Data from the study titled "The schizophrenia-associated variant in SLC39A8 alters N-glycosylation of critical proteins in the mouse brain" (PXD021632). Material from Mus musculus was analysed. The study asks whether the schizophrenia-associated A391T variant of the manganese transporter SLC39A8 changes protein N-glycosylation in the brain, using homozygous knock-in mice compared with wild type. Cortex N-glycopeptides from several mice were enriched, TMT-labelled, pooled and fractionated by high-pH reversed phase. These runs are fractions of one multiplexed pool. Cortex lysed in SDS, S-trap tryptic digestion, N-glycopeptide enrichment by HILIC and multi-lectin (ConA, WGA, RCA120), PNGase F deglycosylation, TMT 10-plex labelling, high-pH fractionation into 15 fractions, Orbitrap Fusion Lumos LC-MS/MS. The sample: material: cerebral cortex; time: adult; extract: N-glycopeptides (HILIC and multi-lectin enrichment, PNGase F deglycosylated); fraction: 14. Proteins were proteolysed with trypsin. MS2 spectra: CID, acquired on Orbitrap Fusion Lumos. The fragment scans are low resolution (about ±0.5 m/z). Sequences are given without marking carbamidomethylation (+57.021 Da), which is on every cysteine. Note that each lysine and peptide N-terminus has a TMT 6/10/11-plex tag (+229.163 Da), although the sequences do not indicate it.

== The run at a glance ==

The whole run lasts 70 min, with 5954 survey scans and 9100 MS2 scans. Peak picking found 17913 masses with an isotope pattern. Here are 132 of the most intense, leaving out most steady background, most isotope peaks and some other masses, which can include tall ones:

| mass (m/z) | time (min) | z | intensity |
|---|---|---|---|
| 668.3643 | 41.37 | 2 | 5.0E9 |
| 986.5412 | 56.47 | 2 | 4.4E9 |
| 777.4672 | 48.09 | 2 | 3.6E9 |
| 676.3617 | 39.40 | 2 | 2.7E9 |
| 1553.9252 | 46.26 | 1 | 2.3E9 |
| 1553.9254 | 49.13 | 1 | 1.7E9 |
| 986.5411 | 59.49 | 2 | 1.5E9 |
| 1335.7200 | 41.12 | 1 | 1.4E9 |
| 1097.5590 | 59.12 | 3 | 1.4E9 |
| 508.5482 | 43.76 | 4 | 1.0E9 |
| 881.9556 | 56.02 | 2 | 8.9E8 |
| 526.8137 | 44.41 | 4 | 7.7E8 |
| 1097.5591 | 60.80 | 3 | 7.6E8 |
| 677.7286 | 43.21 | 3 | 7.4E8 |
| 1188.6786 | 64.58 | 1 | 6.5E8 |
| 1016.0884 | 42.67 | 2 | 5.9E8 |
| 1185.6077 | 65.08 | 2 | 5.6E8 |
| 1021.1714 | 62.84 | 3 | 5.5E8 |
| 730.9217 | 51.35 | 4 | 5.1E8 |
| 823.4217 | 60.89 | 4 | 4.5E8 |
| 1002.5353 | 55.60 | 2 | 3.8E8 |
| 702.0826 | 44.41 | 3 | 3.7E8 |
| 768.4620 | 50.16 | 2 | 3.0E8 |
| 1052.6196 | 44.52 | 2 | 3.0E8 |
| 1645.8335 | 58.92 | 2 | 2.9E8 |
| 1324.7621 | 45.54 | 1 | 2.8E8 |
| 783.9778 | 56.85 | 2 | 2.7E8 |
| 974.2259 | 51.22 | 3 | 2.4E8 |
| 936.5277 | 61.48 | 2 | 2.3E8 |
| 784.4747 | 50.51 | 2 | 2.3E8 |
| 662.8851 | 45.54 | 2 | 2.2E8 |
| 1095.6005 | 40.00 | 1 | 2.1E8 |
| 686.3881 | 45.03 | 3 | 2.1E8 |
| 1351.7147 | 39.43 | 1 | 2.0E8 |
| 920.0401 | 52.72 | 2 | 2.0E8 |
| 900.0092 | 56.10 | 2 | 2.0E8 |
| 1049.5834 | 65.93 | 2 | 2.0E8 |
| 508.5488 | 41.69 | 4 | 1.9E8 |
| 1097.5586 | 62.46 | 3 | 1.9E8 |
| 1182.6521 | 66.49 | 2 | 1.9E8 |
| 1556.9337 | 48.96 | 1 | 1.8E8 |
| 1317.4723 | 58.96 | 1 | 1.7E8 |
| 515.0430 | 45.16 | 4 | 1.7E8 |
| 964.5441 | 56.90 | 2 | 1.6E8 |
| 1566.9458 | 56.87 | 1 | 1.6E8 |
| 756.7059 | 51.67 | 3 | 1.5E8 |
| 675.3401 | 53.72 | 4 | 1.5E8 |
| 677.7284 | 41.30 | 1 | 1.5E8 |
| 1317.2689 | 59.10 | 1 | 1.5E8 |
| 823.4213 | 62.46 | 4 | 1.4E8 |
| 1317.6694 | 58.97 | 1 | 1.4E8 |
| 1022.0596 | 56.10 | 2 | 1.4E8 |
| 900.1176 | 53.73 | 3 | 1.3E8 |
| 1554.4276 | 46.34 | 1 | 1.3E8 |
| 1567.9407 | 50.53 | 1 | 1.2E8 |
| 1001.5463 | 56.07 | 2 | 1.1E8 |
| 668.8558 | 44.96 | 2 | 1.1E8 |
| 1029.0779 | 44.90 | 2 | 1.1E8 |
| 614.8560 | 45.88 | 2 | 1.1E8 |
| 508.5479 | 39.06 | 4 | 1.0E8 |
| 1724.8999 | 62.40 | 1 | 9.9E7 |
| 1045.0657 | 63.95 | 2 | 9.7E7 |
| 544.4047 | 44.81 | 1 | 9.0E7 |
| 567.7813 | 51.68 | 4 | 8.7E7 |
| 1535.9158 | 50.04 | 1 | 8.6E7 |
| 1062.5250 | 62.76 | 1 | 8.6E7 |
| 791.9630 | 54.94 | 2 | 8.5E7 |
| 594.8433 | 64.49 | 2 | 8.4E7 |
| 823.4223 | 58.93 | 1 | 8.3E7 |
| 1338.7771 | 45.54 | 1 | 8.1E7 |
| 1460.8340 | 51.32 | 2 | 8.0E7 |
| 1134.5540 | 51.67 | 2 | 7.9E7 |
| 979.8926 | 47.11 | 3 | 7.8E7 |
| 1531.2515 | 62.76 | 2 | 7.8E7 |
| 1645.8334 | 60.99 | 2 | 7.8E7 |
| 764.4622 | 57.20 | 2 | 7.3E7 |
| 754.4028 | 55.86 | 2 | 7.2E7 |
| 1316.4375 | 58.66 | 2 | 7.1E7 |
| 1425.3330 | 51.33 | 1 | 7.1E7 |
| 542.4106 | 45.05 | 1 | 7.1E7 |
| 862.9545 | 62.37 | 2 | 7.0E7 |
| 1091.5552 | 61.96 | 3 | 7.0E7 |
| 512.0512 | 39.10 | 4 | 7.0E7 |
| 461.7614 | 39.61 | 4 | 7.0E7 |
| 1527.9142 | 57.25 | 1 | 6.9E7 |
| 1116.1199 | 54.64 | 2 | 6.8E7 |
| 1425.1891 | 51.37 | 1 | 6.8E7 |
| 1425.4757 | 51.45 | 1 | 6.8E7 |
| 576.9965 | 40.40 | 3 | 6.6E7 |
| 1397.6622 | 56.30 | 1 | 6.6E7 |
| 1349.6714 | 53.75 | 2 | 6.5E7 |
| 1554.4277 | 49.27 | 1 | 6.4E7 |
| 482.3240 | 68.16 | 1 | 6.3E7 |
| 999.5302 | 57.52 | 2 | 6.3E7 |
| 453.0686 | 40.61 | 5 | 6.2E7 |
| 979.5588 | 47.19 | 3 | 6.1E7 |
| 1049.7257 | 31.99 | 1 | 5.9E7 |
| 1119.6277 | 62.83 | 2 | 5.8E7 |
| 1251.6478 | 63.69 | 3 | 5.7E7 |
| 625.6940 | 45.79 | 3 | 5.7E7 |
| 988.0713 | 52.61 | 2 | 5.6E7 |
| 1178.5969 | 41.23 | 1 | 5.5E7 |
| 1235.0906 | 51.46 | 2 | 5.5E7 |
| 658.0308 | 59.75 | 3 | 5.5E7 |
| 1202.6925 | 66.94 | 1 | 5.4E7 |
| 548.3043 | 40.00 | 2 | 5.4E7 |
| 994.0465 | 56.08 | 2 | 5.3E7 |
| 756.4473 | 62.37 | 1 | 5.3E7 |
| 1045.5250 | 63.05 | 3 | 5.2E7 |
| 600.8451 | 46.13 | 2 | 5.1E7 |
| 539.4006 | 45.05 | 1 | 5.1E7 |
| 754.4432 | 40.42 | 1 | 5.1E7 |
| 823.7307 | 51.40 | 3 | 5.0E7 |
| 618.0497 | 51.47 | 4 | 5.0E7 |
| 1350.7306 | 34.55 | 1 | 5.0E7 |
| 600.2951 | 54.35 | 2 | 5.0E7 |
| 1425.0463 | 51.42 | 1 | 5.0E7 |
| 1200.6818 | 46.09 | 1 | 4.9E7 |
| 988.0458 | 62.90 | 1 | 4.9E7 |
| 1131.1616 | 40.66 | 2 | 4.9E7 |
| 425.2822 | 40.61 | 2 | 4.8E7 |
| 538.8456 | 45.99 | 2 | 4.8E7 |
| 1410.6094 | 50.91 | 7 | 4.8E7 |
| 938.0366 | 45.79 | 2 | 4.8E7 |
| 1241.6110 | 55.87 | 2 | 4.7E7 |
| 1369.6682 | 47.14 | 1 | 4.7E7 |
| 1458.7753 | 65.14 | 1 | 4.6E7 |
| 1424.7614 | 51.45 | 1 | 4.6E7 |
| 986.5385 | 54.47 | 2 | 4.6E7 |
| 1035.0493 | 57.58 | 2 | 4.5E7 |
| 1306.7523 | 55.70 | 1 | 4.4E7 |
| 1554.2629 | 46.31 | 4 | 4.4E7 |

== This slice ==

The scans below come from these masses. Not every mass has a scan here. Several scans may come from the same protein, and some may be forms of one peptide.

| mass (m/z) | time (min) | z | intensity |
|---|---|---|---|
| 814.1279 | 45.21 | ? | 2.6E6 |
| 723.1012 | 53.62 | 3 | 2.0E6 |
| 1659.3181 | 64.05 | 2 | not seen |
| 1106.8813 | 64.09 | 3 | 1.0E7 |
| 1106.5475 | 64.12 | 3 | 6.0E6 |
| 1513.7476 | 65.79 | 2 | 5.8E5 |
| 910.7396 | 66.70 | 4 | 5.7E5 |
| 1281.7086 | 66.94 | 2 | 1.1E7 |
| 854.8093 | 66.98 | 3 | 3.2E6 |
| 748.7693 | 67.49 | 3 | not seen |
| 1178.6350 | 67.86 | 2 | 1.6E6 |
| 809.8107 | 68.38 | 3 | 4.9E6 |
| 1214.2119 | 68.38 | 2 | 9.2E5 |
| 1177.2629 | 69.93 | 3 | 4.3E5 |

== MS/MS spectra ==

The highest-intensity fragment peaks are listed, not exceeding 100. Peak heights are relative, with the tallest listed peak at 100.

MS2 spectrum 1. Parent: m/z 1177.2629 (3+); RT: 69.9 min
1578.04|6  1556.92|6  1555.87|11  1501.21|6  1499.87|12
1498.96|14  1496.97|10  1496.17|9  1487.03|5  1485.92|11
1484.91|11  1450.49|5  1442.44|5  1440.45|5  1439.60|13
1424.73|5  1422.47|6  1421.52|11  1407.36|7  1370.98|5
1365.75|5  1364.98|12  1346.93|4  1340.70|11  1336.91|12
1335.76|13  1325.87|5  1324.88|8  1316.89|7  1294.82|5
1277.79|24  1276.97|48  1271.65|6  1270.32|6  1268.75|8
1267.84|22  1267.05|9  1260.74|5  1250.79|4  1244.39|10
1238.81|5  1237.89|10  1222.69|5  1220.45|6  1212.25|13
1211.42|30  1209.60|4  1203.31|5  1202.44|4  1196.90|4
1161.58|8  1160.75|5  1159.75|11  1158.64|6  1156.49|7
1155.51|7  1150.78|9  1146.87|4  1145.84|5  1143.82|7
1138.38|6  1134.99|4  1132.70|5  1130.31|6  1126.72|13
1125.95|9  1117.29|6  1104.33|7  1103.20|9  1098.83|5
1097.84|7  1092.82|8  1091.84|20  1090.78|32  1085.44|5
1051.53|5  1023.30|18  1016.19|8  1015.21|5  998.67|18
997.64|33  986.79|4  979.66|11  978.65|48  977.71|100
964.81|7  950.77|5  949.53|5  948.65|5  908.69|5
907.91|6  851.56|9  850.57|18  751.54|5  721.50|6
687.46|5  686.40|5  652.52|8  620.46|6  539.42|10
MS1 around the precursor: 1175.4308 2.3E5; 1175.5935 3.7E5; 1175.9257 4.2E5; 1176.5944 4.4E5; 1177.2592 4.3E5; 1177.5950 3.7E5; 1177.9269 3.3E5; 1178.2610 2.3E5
Ions assigned:
539.42 y2
652.52 y3
751.54 y4
977.71 y6
1090.78 y7
1237.89 y8
1324.88 y9
1484.91 y10
1267.05 y19++
1340.70 y20++
620.46 b3
721.50 b4
850.57 b5
997.64 b6
1222.69 b8
1335.76 b9
1498.96 b10
1276.97 b19++
851.56 b5 M+1
978.65 y6 M+1
998.67 b6 M+1
1091.84 y7 M+1
1238.81 y8 M+1
1336.91 b9 M+1
1485.92 y10 M+1
1499.87 b10 M+1
Proposed peptide: NIYTEFPQLYN(+0.98)N(+0.98)SMVCSFLPEVIYK
Confidence: weak
Not ruled out: NIYTEFPQLYNN(+0.98)SMVCSFLPEVIYK via the M+1 peak - very weak; NIYTEFPQLYN(+0.98)NSMVCSFLPEVIYK via the M+1 peak - very weak
The 1 Da shift has two readings: isotope or deamidation.
Protein: Glycerophosphodiester phosphodiesterase 1 (Gde1, Q9JL56), if the peptide is right

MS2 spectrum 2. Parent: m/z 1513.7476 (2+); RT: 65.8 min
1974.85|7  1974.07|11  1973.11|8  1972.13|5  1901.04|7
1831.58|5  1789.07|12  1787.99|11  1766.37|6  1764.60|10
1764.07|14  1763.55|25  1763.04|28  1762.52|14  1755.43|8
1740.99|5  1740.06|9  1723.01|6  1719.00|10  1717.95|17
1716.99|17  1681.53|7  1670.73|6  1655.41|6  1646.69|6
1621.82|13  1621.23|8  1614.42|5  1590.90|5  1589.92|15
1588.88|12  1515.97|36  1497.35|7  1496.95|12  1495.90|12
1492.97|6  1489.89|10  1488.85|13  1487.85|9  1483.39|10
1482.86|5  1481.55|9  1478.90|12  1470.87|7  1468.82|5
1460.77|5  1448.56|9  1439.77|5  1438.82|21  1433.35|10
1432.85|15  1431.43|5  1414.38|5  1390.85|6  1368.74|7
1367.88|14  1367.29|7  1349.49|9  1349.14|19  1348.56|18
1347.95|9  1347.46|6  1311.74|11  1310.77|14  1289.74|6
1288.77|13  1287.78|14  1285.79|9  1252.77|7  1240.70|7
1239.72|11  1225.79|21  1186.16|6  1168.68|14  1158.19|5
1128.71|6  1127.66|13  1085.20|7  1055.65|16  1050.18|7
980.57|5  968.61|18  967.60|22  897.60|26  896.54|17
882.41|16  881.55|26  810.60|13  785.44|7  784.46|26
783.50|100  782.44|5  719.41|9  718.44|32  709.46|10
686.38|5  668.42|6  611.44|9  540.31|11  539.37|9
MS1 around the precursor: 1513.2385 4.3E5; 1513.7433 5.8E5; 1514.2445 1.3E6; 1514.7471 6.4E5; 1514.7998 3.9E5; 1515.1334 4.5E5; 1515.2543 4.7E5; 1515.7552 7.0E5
Ions assigned:
718.44 y6
881.55 y7
980.57 y8
1127.66 y9
1287.78 y10
1487.85 y12
1588.88 y13
1716.99 y15
1787.99 y16
1973.11 y19
540.31 b2
611.44 b3
668.42 b4
783.50 b5
896.54 b6
967.60 b7
1168.68 b10
1239.72 b11
1310.77 b12
1367.88 b13
1438.82 b14
1740.06 b17
1470.87 y12-NH3
1723.01 b17-NH3
719.41 y6 M+1
784.46 b5 M+1
882.41 y7 M+1
1128.71 y9 M+1
1240.70 b11 M+1
1288.77 y10 M+1
1311.74 b12 M+1
1368.74 b13 M+1
1439.77 b14 M+1
1717.95 y15 M+1
1740.99 b17 M+1
1789.07 y16 M+1
1974.07 y19 M+1
Proposed peptide: YFAGN(+0.98)LASGGAAGATSLCFVYPLDFAR
Confidence: strong
Protein: ADP/ATP translocase 1 (Slc25a4, P48962) (or a close relative)

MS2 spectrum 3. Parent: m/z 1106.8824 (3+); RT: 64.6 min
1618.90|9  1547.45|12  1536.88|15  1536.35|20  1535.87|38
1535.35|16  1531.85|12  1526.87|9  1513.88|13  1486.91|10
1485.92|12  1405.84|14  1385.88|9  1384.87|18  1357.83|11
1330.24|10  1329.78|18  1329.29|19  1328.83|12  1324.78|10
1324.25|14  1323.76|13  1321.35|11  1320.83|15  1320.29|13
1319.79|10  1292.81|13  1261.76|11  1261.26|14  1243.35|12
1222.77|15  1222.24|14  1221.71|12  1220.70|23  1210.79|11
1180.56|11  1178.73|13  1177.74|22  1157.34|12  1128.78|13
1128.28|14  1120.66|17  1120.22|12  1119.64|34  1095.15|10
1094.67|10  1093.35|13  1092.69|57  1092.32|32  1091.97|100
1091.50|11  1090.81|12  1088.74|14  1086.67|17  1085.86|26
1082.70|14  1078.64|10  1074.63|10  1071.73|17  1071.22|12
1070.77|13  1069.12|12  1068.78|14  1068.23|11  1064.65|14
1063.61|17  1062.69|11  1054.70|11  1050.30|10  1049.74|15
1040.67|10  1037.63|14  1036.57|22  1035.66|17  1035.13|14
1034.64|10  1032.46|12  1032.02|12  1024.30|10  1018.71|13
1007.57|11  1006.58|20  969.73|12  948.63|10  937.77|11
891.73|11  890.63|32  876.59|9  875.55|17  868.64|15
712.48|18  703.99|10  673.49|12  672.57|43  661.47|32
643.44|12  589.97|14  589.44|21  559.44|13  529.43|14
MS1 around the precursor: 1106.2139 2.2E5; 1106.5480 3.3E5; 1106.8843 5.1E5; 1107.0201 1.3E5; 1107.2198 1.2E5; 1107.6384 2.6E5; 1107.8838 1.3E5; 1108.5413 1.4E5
Ions assigned:
712.48 y5
875.55 y6
1006.58 y7
1119.64 y8
1220.70 y9
1357.83 y10
1531.85 y12
1618.90 y13
1054.70 y17++
1323.76 y22++
559.44 b3
672.57 b4
868.64 b6
969.73 b7
1082.70 b8
1210.79 b9
1485.92 b11
937.77 b15++
1049.74 b17++
1222.24 b20++
673.49 b4 M+1
876.59 y6 M+1
1007.57 y7 M+1
1221.71 y9 M+1
1486.91 b11 M+1
Proposed peptide: ESLLPVTLQCN(+0.98)LTSSSHTLMYSYWTR via the M+1 peak
Confidence: strong
Protein: Neuroplastin (Nptn, P97300)

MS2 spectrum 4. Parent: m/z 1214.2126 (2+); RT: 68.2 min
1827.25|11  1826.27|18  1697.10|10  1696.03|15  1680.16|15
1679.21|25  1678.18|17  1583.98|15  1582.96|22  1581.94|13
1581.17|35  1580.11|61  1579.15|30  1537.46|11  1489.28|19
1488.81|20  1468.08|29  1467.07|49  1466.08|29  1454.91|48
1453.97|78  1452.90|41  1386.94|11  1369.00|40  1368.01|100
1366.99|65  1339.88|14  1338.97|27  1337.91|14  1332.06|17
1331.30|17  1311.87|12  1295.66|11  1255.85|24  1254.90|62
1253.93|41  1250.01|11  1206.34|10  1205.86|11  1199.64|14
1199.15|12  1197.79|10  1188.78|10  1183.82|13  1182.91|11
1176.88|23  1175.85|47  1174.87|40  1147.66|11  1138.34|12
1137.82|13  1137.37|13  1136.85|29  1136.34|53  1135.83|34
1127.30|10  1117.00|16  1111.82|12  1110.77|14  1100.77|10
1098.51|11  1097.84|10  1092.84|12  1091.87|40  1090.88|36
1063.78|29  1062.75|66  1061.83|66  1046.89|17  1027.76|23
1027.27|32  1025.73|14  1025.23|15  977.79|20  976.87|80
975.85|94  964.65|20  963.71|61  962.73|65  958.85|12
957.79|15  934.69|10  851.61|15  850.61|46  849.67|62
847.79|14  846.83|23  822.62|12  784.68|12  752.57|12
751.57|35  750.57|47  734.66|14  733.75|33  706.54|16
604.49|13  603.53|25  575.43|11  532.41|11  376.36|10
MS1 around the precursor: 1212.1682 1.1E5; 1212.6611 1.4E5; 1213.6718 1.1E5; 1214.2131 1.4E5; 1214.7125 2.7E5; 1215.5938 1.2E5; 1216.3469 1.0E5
Ions assigned:
376.36 y1
733.75 y2
846.83 y3
975.85 y4
1090.88 y5
1253.93 y6
1366.99 y7
1466.08 y8
1579.15 y9
1678.18 y10
532.41 b4
603.53 b5
750.57 b6
849.67 b7
962.73 b8
1061.83 b9
1174.87 b10
1337.91 b11
1452.90 b12
957.79 y4-H2O
575.43 a5
934.69 a8
604.49 b5 M+1
734.66 y2 M+1
847.79 y3 M+1
Proposed peptide: GMGGAFVLVLYDEIKK
Confidence: very strong
Protein: ADP/ATP translocase 1 (Slc25a4, P48962) (or a close relative)

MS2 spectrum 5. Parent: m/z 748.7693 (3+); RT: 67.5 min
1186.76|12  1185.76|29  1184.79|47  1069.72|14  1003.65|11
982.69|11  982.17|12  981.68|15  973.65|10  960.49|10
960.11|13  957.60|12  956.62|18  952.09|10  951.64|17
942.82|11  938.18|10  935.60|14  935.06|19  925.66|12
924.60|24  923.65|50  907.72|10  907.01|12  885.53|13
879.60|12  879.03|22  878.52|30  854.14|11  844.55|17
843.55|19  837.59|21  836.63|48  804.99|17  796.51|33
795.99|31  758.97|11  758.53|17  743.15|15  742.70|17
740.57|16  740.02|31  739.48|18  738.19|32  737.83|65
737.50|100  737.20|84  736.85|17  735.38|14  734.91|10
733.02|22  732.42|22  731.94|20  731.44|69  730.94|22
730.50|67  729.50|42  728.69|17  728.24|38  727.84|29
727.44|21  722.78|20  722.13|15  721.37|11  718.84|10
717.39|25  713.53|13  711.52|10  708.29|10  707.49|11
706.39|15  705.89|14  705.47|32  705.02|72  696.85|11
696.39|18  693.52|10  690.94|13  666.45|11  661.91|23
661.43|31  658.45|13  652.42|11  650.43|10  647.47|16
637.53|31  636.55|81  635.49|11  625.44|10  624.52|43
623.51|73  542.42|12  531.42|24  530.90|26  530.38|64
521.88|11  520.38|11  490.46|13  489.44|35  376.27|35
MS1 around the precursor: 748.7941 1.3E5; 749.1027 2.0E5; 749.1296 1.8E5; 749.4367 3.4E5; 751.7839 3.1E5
Ions assigned:
376.27 y1
489.44 y2
636.55 y3
836.63 y5
923.65 y6
758.53 y11++
951.64 y15++
729.50 b5
843.55 b6
956.62 b7
1069.72 b8
1184.79 b9
661.43 b10++
705.02 b11++
804.99 b13++
878.52 b14++
935.06 b15++
711.52 b5-H2O
490.46 y2 M+1
637.53 y3 M+1
837.59 y5 M+1
924.60 y6 M+1
957.60 b7 M+1
1185.76 b9 M+1
Proposed peptide: LSALDNLLN(+0.98)HSSIFLK
Confidence: strong
Not ruled out: LSALDN(+0.98)LLNHSSIFLK - very weak
Same sequence; the site is what is uncertain.
Protein: Hypoxia up-regulated protein 1 (Hyou1, Q9JKR6)

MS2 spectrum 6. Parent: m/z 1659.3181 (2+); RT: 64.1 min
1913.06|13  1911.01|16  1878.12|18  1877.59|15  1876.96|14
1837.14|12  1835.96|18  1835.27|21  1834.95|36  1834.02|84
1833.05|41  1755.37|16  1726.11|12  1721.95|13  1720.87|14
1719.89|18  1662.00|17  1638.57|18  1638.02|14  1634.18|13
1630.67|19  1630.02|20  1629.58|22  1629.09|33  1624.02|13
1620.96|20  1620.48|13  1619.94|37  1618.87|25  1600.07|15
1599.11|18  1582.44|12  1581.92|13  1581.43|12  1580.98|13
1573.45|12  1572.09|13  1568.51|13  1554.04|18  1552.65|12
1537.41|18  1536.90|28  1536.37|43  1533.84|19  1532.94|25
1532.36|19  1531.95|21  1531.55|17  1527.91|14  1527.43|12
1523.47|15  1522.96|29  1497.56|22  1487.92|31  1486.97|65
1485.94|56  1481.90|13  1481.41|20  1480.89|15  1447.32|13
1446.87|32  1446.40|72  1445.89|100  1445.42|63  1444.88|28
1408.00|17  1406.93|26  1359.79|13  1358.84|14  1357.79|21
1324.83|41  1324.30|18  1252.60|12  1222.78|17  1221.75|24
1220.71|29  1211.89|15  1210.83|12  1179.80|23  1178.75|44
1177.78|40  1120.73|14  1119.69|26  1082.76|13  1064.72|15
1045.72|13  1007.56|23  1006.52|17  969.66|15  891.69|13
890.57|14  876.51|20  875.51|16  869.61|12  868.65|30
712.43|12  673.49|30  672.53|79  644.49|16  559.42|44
Ions assigned:
712.43 y5
875.51 y6
1006.52 y7
1119.69 y8
1220.71 y9
1357.79 y10
1444.88 y11
1531.95 y12
1618.87 y13
1719.89 y14
1833.05 y15
559.42 b3
672.53 b4
868.65 b6
969.66 b7
1082.76 b8
1210.83 b9
1485.94 b11
1599.11 b12
1064.72 b8-H2O
1580.98 b12-H2O
1581.92 b12-NH3
644.49 a4
673.49 b4 M+1
869.61 b6 M+1
1120.73 y8 M+1
1221.75 y9 M+1
1358.84 y10 M+1
1600.07 b12 M+1
1720.87 y14 M+1
Proposed peptide: ESLLPVTLQCN(+0.98)LTSSSHTLMYSYWTR
Confidence: strong
Protein: Neuroplastin (Nptn, P97300)

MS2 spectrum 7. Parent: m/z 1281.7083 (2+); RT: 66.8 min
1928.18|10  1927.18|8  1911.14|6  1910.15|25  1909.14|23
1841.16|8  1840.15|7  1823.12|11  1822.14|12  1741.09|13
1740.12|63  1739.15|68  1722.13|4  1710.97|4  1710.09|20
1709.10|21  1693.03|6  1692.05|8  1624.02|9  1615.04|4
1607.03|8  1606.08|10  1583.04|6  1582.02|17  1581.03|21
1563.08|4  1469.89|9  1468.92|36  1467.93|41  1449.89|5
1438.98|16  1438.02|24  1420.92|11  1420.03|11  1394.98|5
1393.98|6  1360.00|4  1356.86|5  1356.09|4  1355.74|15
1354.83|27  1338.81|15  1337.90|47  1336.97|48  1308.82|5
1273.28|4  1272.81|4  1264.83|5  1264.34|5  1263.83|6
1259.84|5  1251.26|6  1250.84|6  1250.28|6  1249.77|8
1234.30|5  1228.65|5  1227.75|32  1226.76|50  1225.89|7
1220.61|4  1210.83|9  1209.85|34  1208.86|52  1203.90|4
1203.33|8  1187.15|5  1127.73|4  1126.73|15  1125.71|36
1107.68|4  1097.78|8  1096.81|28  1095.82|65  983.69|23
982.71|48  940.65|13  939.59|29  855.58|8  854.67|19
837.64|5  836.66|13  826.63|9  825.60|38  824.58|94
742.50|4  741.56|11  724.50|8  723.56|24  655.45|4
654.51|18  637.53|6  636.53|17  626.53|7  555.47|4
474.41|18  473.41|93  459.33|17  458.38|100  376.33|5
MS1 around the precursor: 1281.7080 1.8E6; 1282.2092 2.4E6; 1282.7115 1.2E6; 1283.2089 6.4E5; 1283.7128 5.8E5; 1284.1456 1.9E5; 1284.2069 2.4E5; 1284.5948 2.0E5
Ions assigned:
376.33 y1
473.41 y2
824.58 y5
939.59 y6
1125.71 y7
1226.76 y8
1354.83 y9
1467.93 y10
1581.03 y11
1709.10 y12
1822.14 y13
1909.14 y14
458.38 b2
555.47 b3
654.51 b4
741.56 b5
854.67 b6
982.71 b7
1095.82 b8
1208.86 b9
1336.97 b10
1438.02 b11
1624.02 b12
1739.15 b13
1840.15 b14
1927.18 b15
1107.68 y7-H2O
1449.89 y10-H2O
1563.08 y11-H2O
1692.05 y12-NH3
836.66 b6-H2O
1420.03 b11-H2O
1606.08 b12-H2O
1722.13 b13-NH3
626.53 a4
636.53 y3 or b4-H2O
723.56 y4 or b5-H2O
1272.81 precursor-H2O++
459.33 b2 M+1
474.41 y2 M+1
655.45 b4 M+1
742.50 b5 M+1
825.60 y5 M+1
855.58 b6 M+1
940.65 y6 M+1
983.69 b7 M+1
1096.81 b8 M+1
1126.73 y7 M+1
1209.85 b9 M+1
1227.75 y8 M+1
1337.90 b10 M+1
1355.74 y9 M+1
1438.98 b11 M+1
1468.92 y10 M+1
1582.02 y11 M+1
1693.03 y12-NH3 M+1
1710.09 y12 M+1
1740.12 b13 M+1
1841.16 b14 M+1
1928.18 b15 M+1
Proposed peptide: LDPVSLQILQTWN(+0.98)TSYPK
Confidence: very strong
Protein: Noelin (Olfm1, O88998)

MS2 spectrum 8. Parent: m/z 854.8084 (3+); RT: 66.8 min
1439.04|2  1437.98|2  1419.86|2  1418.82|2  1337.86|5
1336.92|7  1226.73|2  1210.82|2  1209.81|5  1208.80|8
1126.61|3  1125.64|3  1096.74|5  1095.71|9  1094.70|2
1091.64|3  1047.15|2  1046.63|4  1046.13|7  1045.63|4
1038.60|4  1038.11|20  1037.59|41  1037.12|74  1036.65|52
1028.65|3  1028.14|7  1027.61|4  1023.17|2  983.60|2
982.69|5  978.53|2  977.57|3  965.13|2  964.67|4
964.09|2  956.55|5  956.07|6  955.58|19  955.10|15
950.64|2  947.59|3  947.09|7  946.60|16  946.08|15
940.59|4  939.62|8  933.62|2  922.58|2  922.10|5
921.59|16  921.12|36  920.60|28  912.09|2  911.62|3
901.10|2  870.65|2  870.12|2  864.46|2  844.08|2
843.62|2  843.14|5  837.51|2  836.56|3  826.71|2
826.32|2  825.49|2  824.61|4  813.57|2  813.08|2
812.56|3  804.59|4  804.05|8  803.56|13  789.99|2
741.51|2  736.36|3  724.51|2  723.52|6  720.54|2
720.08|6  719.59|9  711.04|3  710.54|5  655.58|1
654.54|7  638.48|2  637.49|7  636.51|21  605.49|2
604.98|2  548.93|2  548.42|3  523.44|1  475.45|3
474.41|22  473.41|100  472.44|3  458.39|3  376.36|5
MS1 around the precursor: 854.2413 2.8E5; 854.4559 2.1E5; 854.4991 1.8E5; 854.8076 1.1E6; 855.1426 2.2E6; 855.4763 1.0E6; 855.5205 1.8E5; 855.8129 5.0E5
The same neutral mass as scan 7, at another charge and at about the same time. The peaks in common include scan 7's b9, b10, b11, y1, y2, y5, y6 and y7.
Ions assigned:
376.36 y1
473.41 y2
636.51 y3
824.61 y5
939.62 y6
1125.64 y7
458.39 b2
654.54 b4
741.51 b5
982.69 b7
1095.71 b8
1208.80 b9
1336.92 b10
1437.98 b11
719.59 b11++
812.56 b12++
870.12 b13++
920.60 b14++
1045.63 b16++
946.08 y14-H2O++
836.56 b6-H2O
803.56 b12-H2O++
1036.65 b16-H2O++
955.10 y14++ or b15-H2O++
474.41 y2 M+1
637.49 y3 M+1
655.58 b4 M+1
825.49 y5 M+1
837.51 b6-H2O M+1
940.59 y6 M+1
983.60 b7 M+1
1096.74 b8 M+1
1126.61 y7 M+1
1209.81 b9 M+1
1337.86 b10 M+1
1439.04 b11 M+1
Proposed peptide: LDPVSLQILQTWN(+0.98)TSYPK
Confidence: very strong
Protein: Noelin (Olfm1, O88998)

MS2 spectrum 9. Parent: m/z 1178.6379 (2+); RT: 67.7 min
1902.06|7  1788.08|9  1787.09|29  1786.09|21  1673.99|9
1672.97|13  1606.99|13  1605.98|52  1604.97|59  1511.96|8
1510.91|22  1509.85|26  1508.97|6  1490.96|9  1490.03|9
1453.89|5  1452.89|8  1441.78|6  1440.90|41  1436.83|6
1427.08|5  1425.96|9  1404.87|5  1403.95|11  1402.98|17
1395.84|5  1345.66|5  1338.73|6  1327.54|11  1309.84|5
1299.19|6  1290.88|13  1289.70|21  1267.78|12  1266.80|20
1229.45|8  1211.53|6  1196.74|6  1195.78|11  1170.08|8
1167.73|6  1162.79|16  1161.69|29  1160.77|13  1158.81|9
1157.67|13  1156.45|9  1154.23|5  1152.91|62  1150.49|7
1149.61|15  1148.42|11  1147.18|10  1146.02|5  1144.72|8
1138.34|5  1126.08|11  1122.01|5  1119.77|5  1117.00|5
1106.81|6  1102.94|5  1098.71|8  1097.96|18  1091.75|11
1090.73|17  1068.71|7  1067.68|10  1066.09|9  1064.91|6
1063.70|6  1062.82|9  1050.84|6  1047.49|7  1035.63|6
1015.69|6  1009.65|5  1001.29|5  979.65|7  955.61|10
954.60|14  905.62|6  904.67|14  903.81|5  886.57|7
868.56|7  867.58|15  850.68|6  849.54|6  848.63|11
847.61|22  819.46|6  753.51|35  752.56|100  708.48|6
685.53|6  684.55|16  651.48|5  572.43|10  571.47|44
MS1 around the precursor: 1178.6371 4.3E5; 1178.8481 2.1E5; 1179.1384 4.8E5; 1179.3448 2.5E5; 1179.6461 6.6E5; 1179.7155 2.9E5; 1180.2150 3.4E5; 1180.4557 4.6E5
Ions assigned:
651.48 y5
752.56 y6
867.58 y7
954.60 y8
1067.68 y9
1195.78 y10
1266.80 y11
1452.89 y12
1509.85 y13
1672.97 y14
1786.09 y15
571.47 b3
684.55 b4
847.61 b5
904.67 b6
1090.73 b7
1161.69 b8
1289.70 b9
1402.98 b10
1490.03 b11
1604.97 b12
886.57 b6-H2O
1144.72 b8-NH3
1062.82 a7
1170.08 precursor-H2O++
572.43 b3 M+1
685.53 b4 M+1
753.51 y6 M+1
848.63 b5 M+1
868.56 y7 M+1
905.62 b6 M+1
955.61 y8 M+1
1068.71 y9 M+1
1091.75 b7 M+1
1162.79 b8 M+1
1196.74 y10 M+1
1267.78 y11 M+1
1290.88 b9 M+1
1403.95 b10 M+1
1453.89 y12 M+1
1490.96 b11 M+1
1510.91 y13 M+1
1605.98 b12 M+1
1673.99 y14 M+1
1787.09 y15 M+1
Proposed peptide: LLDLYGWAQLSDTYVTLR
Confidence: very strong
Protein: Beta-adducin (Add2, Q9QYB8)

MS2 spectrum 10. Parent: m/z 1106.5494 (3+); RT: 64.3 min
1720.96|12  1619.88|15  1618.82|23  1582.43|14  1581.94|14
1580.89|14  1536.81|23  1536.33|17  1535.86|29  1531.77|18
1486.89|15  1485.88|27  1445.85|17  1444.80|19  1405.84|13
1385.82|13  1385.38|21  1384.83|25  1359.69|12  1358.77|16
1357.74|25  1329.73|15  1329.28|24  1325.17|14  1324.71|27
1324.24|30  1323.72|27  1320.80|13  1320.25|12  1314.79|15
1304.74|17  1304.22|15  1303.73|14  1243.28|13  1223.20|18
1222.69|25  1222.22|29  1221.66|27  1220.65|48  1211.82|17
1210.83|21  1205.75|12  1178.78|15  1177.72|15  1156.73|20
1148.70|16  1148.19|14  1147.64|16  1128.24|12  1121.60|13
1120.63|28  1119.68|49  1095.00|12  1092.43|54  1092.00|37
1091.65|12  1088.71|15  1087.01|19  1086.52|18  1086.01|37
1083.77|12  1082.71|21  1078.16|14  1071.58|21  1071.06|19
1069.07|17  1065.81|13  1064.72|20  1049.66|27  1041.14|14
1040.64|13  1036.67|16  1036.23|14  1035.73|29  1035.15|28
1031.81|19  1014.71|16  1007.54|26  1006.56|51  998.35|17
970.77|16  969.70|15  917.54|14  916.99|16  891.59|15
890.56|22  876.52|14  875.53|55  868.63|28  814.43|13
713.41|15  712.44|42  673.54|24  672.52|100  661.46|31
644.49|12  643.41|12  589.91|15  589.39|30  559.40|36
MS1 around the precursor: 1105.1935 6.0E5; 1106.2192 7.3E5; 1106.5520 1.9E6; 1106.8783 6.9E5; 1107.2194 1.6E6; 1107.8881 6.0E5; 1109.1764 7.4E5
The same neutral mass as scan 6, at another charge and at about the same time. Shared peaks include scan 6's y6, y7, y8, y9, y10, y11, y12 and y13.
Ions assigned:
712.44 y5
875.53 y6
1006.56 y7
1119.68 y8
1220.65 y9
1357.74 y10
1444.80 y11
1531.77 y12
1618.82 y13
916.99 y15++
1323.72 y22++
559.40 b3
672.52 b4
868.63 b6
969.70 b7
1082.71 b8
1210.83 b9
1485.88 b11
1049.66 b17++
1156.73 b19++
1222.22 b20++
1303.73 b21++
1064.72 b8-H2O
673.54 b4 M+1
713.41 y5 M+1
876.52 y6 M+1
1007.54 y7 M+1
1065.81 b8-H2O M+1
1083.77 b8 M+1
1120.63 y8 M+1
1211.82 b9 M+1
1221.66 y9 M+1
1358.77 y10 M+1
1445.85 y11 M+1
1486.89 b11 M+1
1619.88 y13 M+1
Proposed peptide: ESLLPVTLQCN(+0.98)LTSSSHTLMYSYWTR
Confidence: moderate
Not ruled out: ESLLPVTLQ(+0.98)CNLTSSSHTLMYSYWTR - very weak
Same sequence; the site is what is uncertain.
Protein: Neuroplastin (Nptn, P97300)

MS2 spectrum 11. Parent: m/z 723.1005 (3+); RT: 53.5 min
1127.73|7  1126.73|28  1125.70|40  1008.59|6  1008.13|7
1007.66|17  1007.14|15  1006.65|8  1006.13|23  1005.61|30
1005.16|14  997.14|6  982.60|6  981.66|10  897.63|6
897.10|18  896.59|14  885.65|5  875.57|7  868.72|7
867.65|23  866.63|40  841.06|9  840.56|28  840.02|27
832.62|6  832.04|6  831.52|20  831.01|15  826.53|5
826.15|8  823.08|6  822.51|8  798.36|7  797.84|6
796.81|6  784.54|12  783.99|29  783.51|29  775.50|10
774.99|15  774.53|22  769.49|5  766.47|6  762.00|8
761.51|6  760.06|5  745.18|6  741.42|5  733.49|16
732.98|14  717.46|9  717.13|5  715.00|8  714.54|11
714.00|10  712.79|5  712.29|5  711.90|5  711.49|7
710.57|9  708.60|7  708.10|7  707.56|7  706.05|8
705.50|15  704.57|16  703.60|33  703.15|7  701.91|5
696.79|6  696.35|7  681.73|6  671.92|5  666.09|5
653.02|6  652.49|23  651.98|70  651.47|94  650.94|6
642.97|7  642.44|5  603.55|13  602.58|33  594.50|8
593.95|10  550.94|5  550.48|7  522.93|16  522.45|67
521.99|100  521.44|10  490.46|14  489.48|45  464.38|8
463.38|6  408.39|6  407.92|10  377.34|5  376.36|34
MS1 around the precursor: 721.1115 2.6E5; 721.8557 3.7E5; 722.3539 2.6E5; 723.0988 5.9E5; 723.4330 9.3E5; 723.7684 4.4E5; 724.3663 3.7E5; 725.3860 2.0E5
Ions assigned:
376.36 y1
489.48 y2
602.58 y3
703.60 y4
866.63 y5
981.66 y6
1125.70 y8
407.92 b3++
521.99 b5++
550.48 b6++
593.95 b7++
651.47 b8++
732.98 b9++
783.51 b10++
840.02 b11++
896.59 b12++
774.53 b10-H2O++
831.01 b11-H2O++
717.46 precursor-H2O+++
377.34 y1 M+1
490.46 y2 M+1
603.55 y3 M+1
704.57 y4 M+1
867.65 y5 M+1
982.60 y6 M+1
1126.73 y8 M+1
Proposed peptide: KLNLDGSN(+0.98)YTLLK
Confidence: strong
Protein: Prolow-density lipoprotein receptor-related protein 1 (Lrp1, Q91ZX7)

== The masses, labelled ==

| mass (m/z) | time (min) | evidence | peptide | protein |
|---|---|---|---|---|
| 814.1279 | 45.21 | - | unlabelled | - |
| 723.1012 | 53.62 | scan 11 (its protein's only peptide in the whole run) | KLNLDGSN(+0.98)YTLLK | Lrp1 (rests on one peptide) |
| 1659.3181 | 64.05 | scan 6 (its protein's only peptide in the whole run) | ESLLPVTLQCN(+0.98)LTSSSHTLMYSYWTR | Nptn (rests on one peptide) |
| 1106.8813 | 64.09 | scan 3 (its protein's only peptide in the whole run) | ESLLPVTLQCN(+0.98)LTSSSHTLMYSYWTR via the M+1 peak | Nptn (rests on one peptide) |
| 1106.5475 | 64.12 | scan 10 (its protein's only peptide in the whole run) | ESLLPVTLQCN(+0.98)LTSSSHTLMYSYWTR (site uncertain) | Nptn (rests on one peptide) |
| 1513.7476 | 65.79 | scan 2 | YFAGN(+0.98)LASGGAAGATSLCFVYPLDFAR | Slc25a4 (or a close relative) |
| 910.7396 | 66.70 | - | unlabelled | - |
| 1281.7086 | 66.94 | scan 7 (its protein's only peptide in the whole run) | LDPVSLQILQTWN(+0.98)TSYPK | Olfm1 (rests on one peptide) |
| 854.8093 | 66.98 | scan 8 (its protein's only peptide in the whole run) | LDPVSLQILQTWN(+0.98)TSYPK | Olfm1 (rests on one peptide) |
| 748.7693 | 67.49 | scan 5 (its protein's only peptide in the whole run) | LSALDNLLN(+0.98)HSSIFLK (site uncertain) | Hyou1 (rests on one peptide) |
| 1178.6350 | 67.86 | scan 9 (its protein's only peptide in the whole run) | LLDLYGWAQLSDTYVTLR | Add2 (rests on one peptide) |
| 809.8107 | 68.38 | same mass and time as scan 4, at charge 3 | GMGGAFVLVLYDEIKK | Slc25a4 (or a close relative) |
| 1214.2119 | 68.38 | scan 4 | GMGGAFVLVLYDEIKK | Slc25a4 (or a close relative) |
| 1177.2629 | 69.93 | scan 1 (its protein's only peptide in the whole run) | NIYTEFPQLYN(+0.98)N(+0.98)SMVCSFLPEVIYK (uncertain) | Gde1, if the peptide is right (rests on one peptide) |

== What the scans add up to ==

- Scans 2 and 4: 2 peptides of ADP/ATP translocase 1 (Slc25a4, P48962). These scans cover residues 112-138 and 281-296 of its 298 residues. Each could also come from a close relative.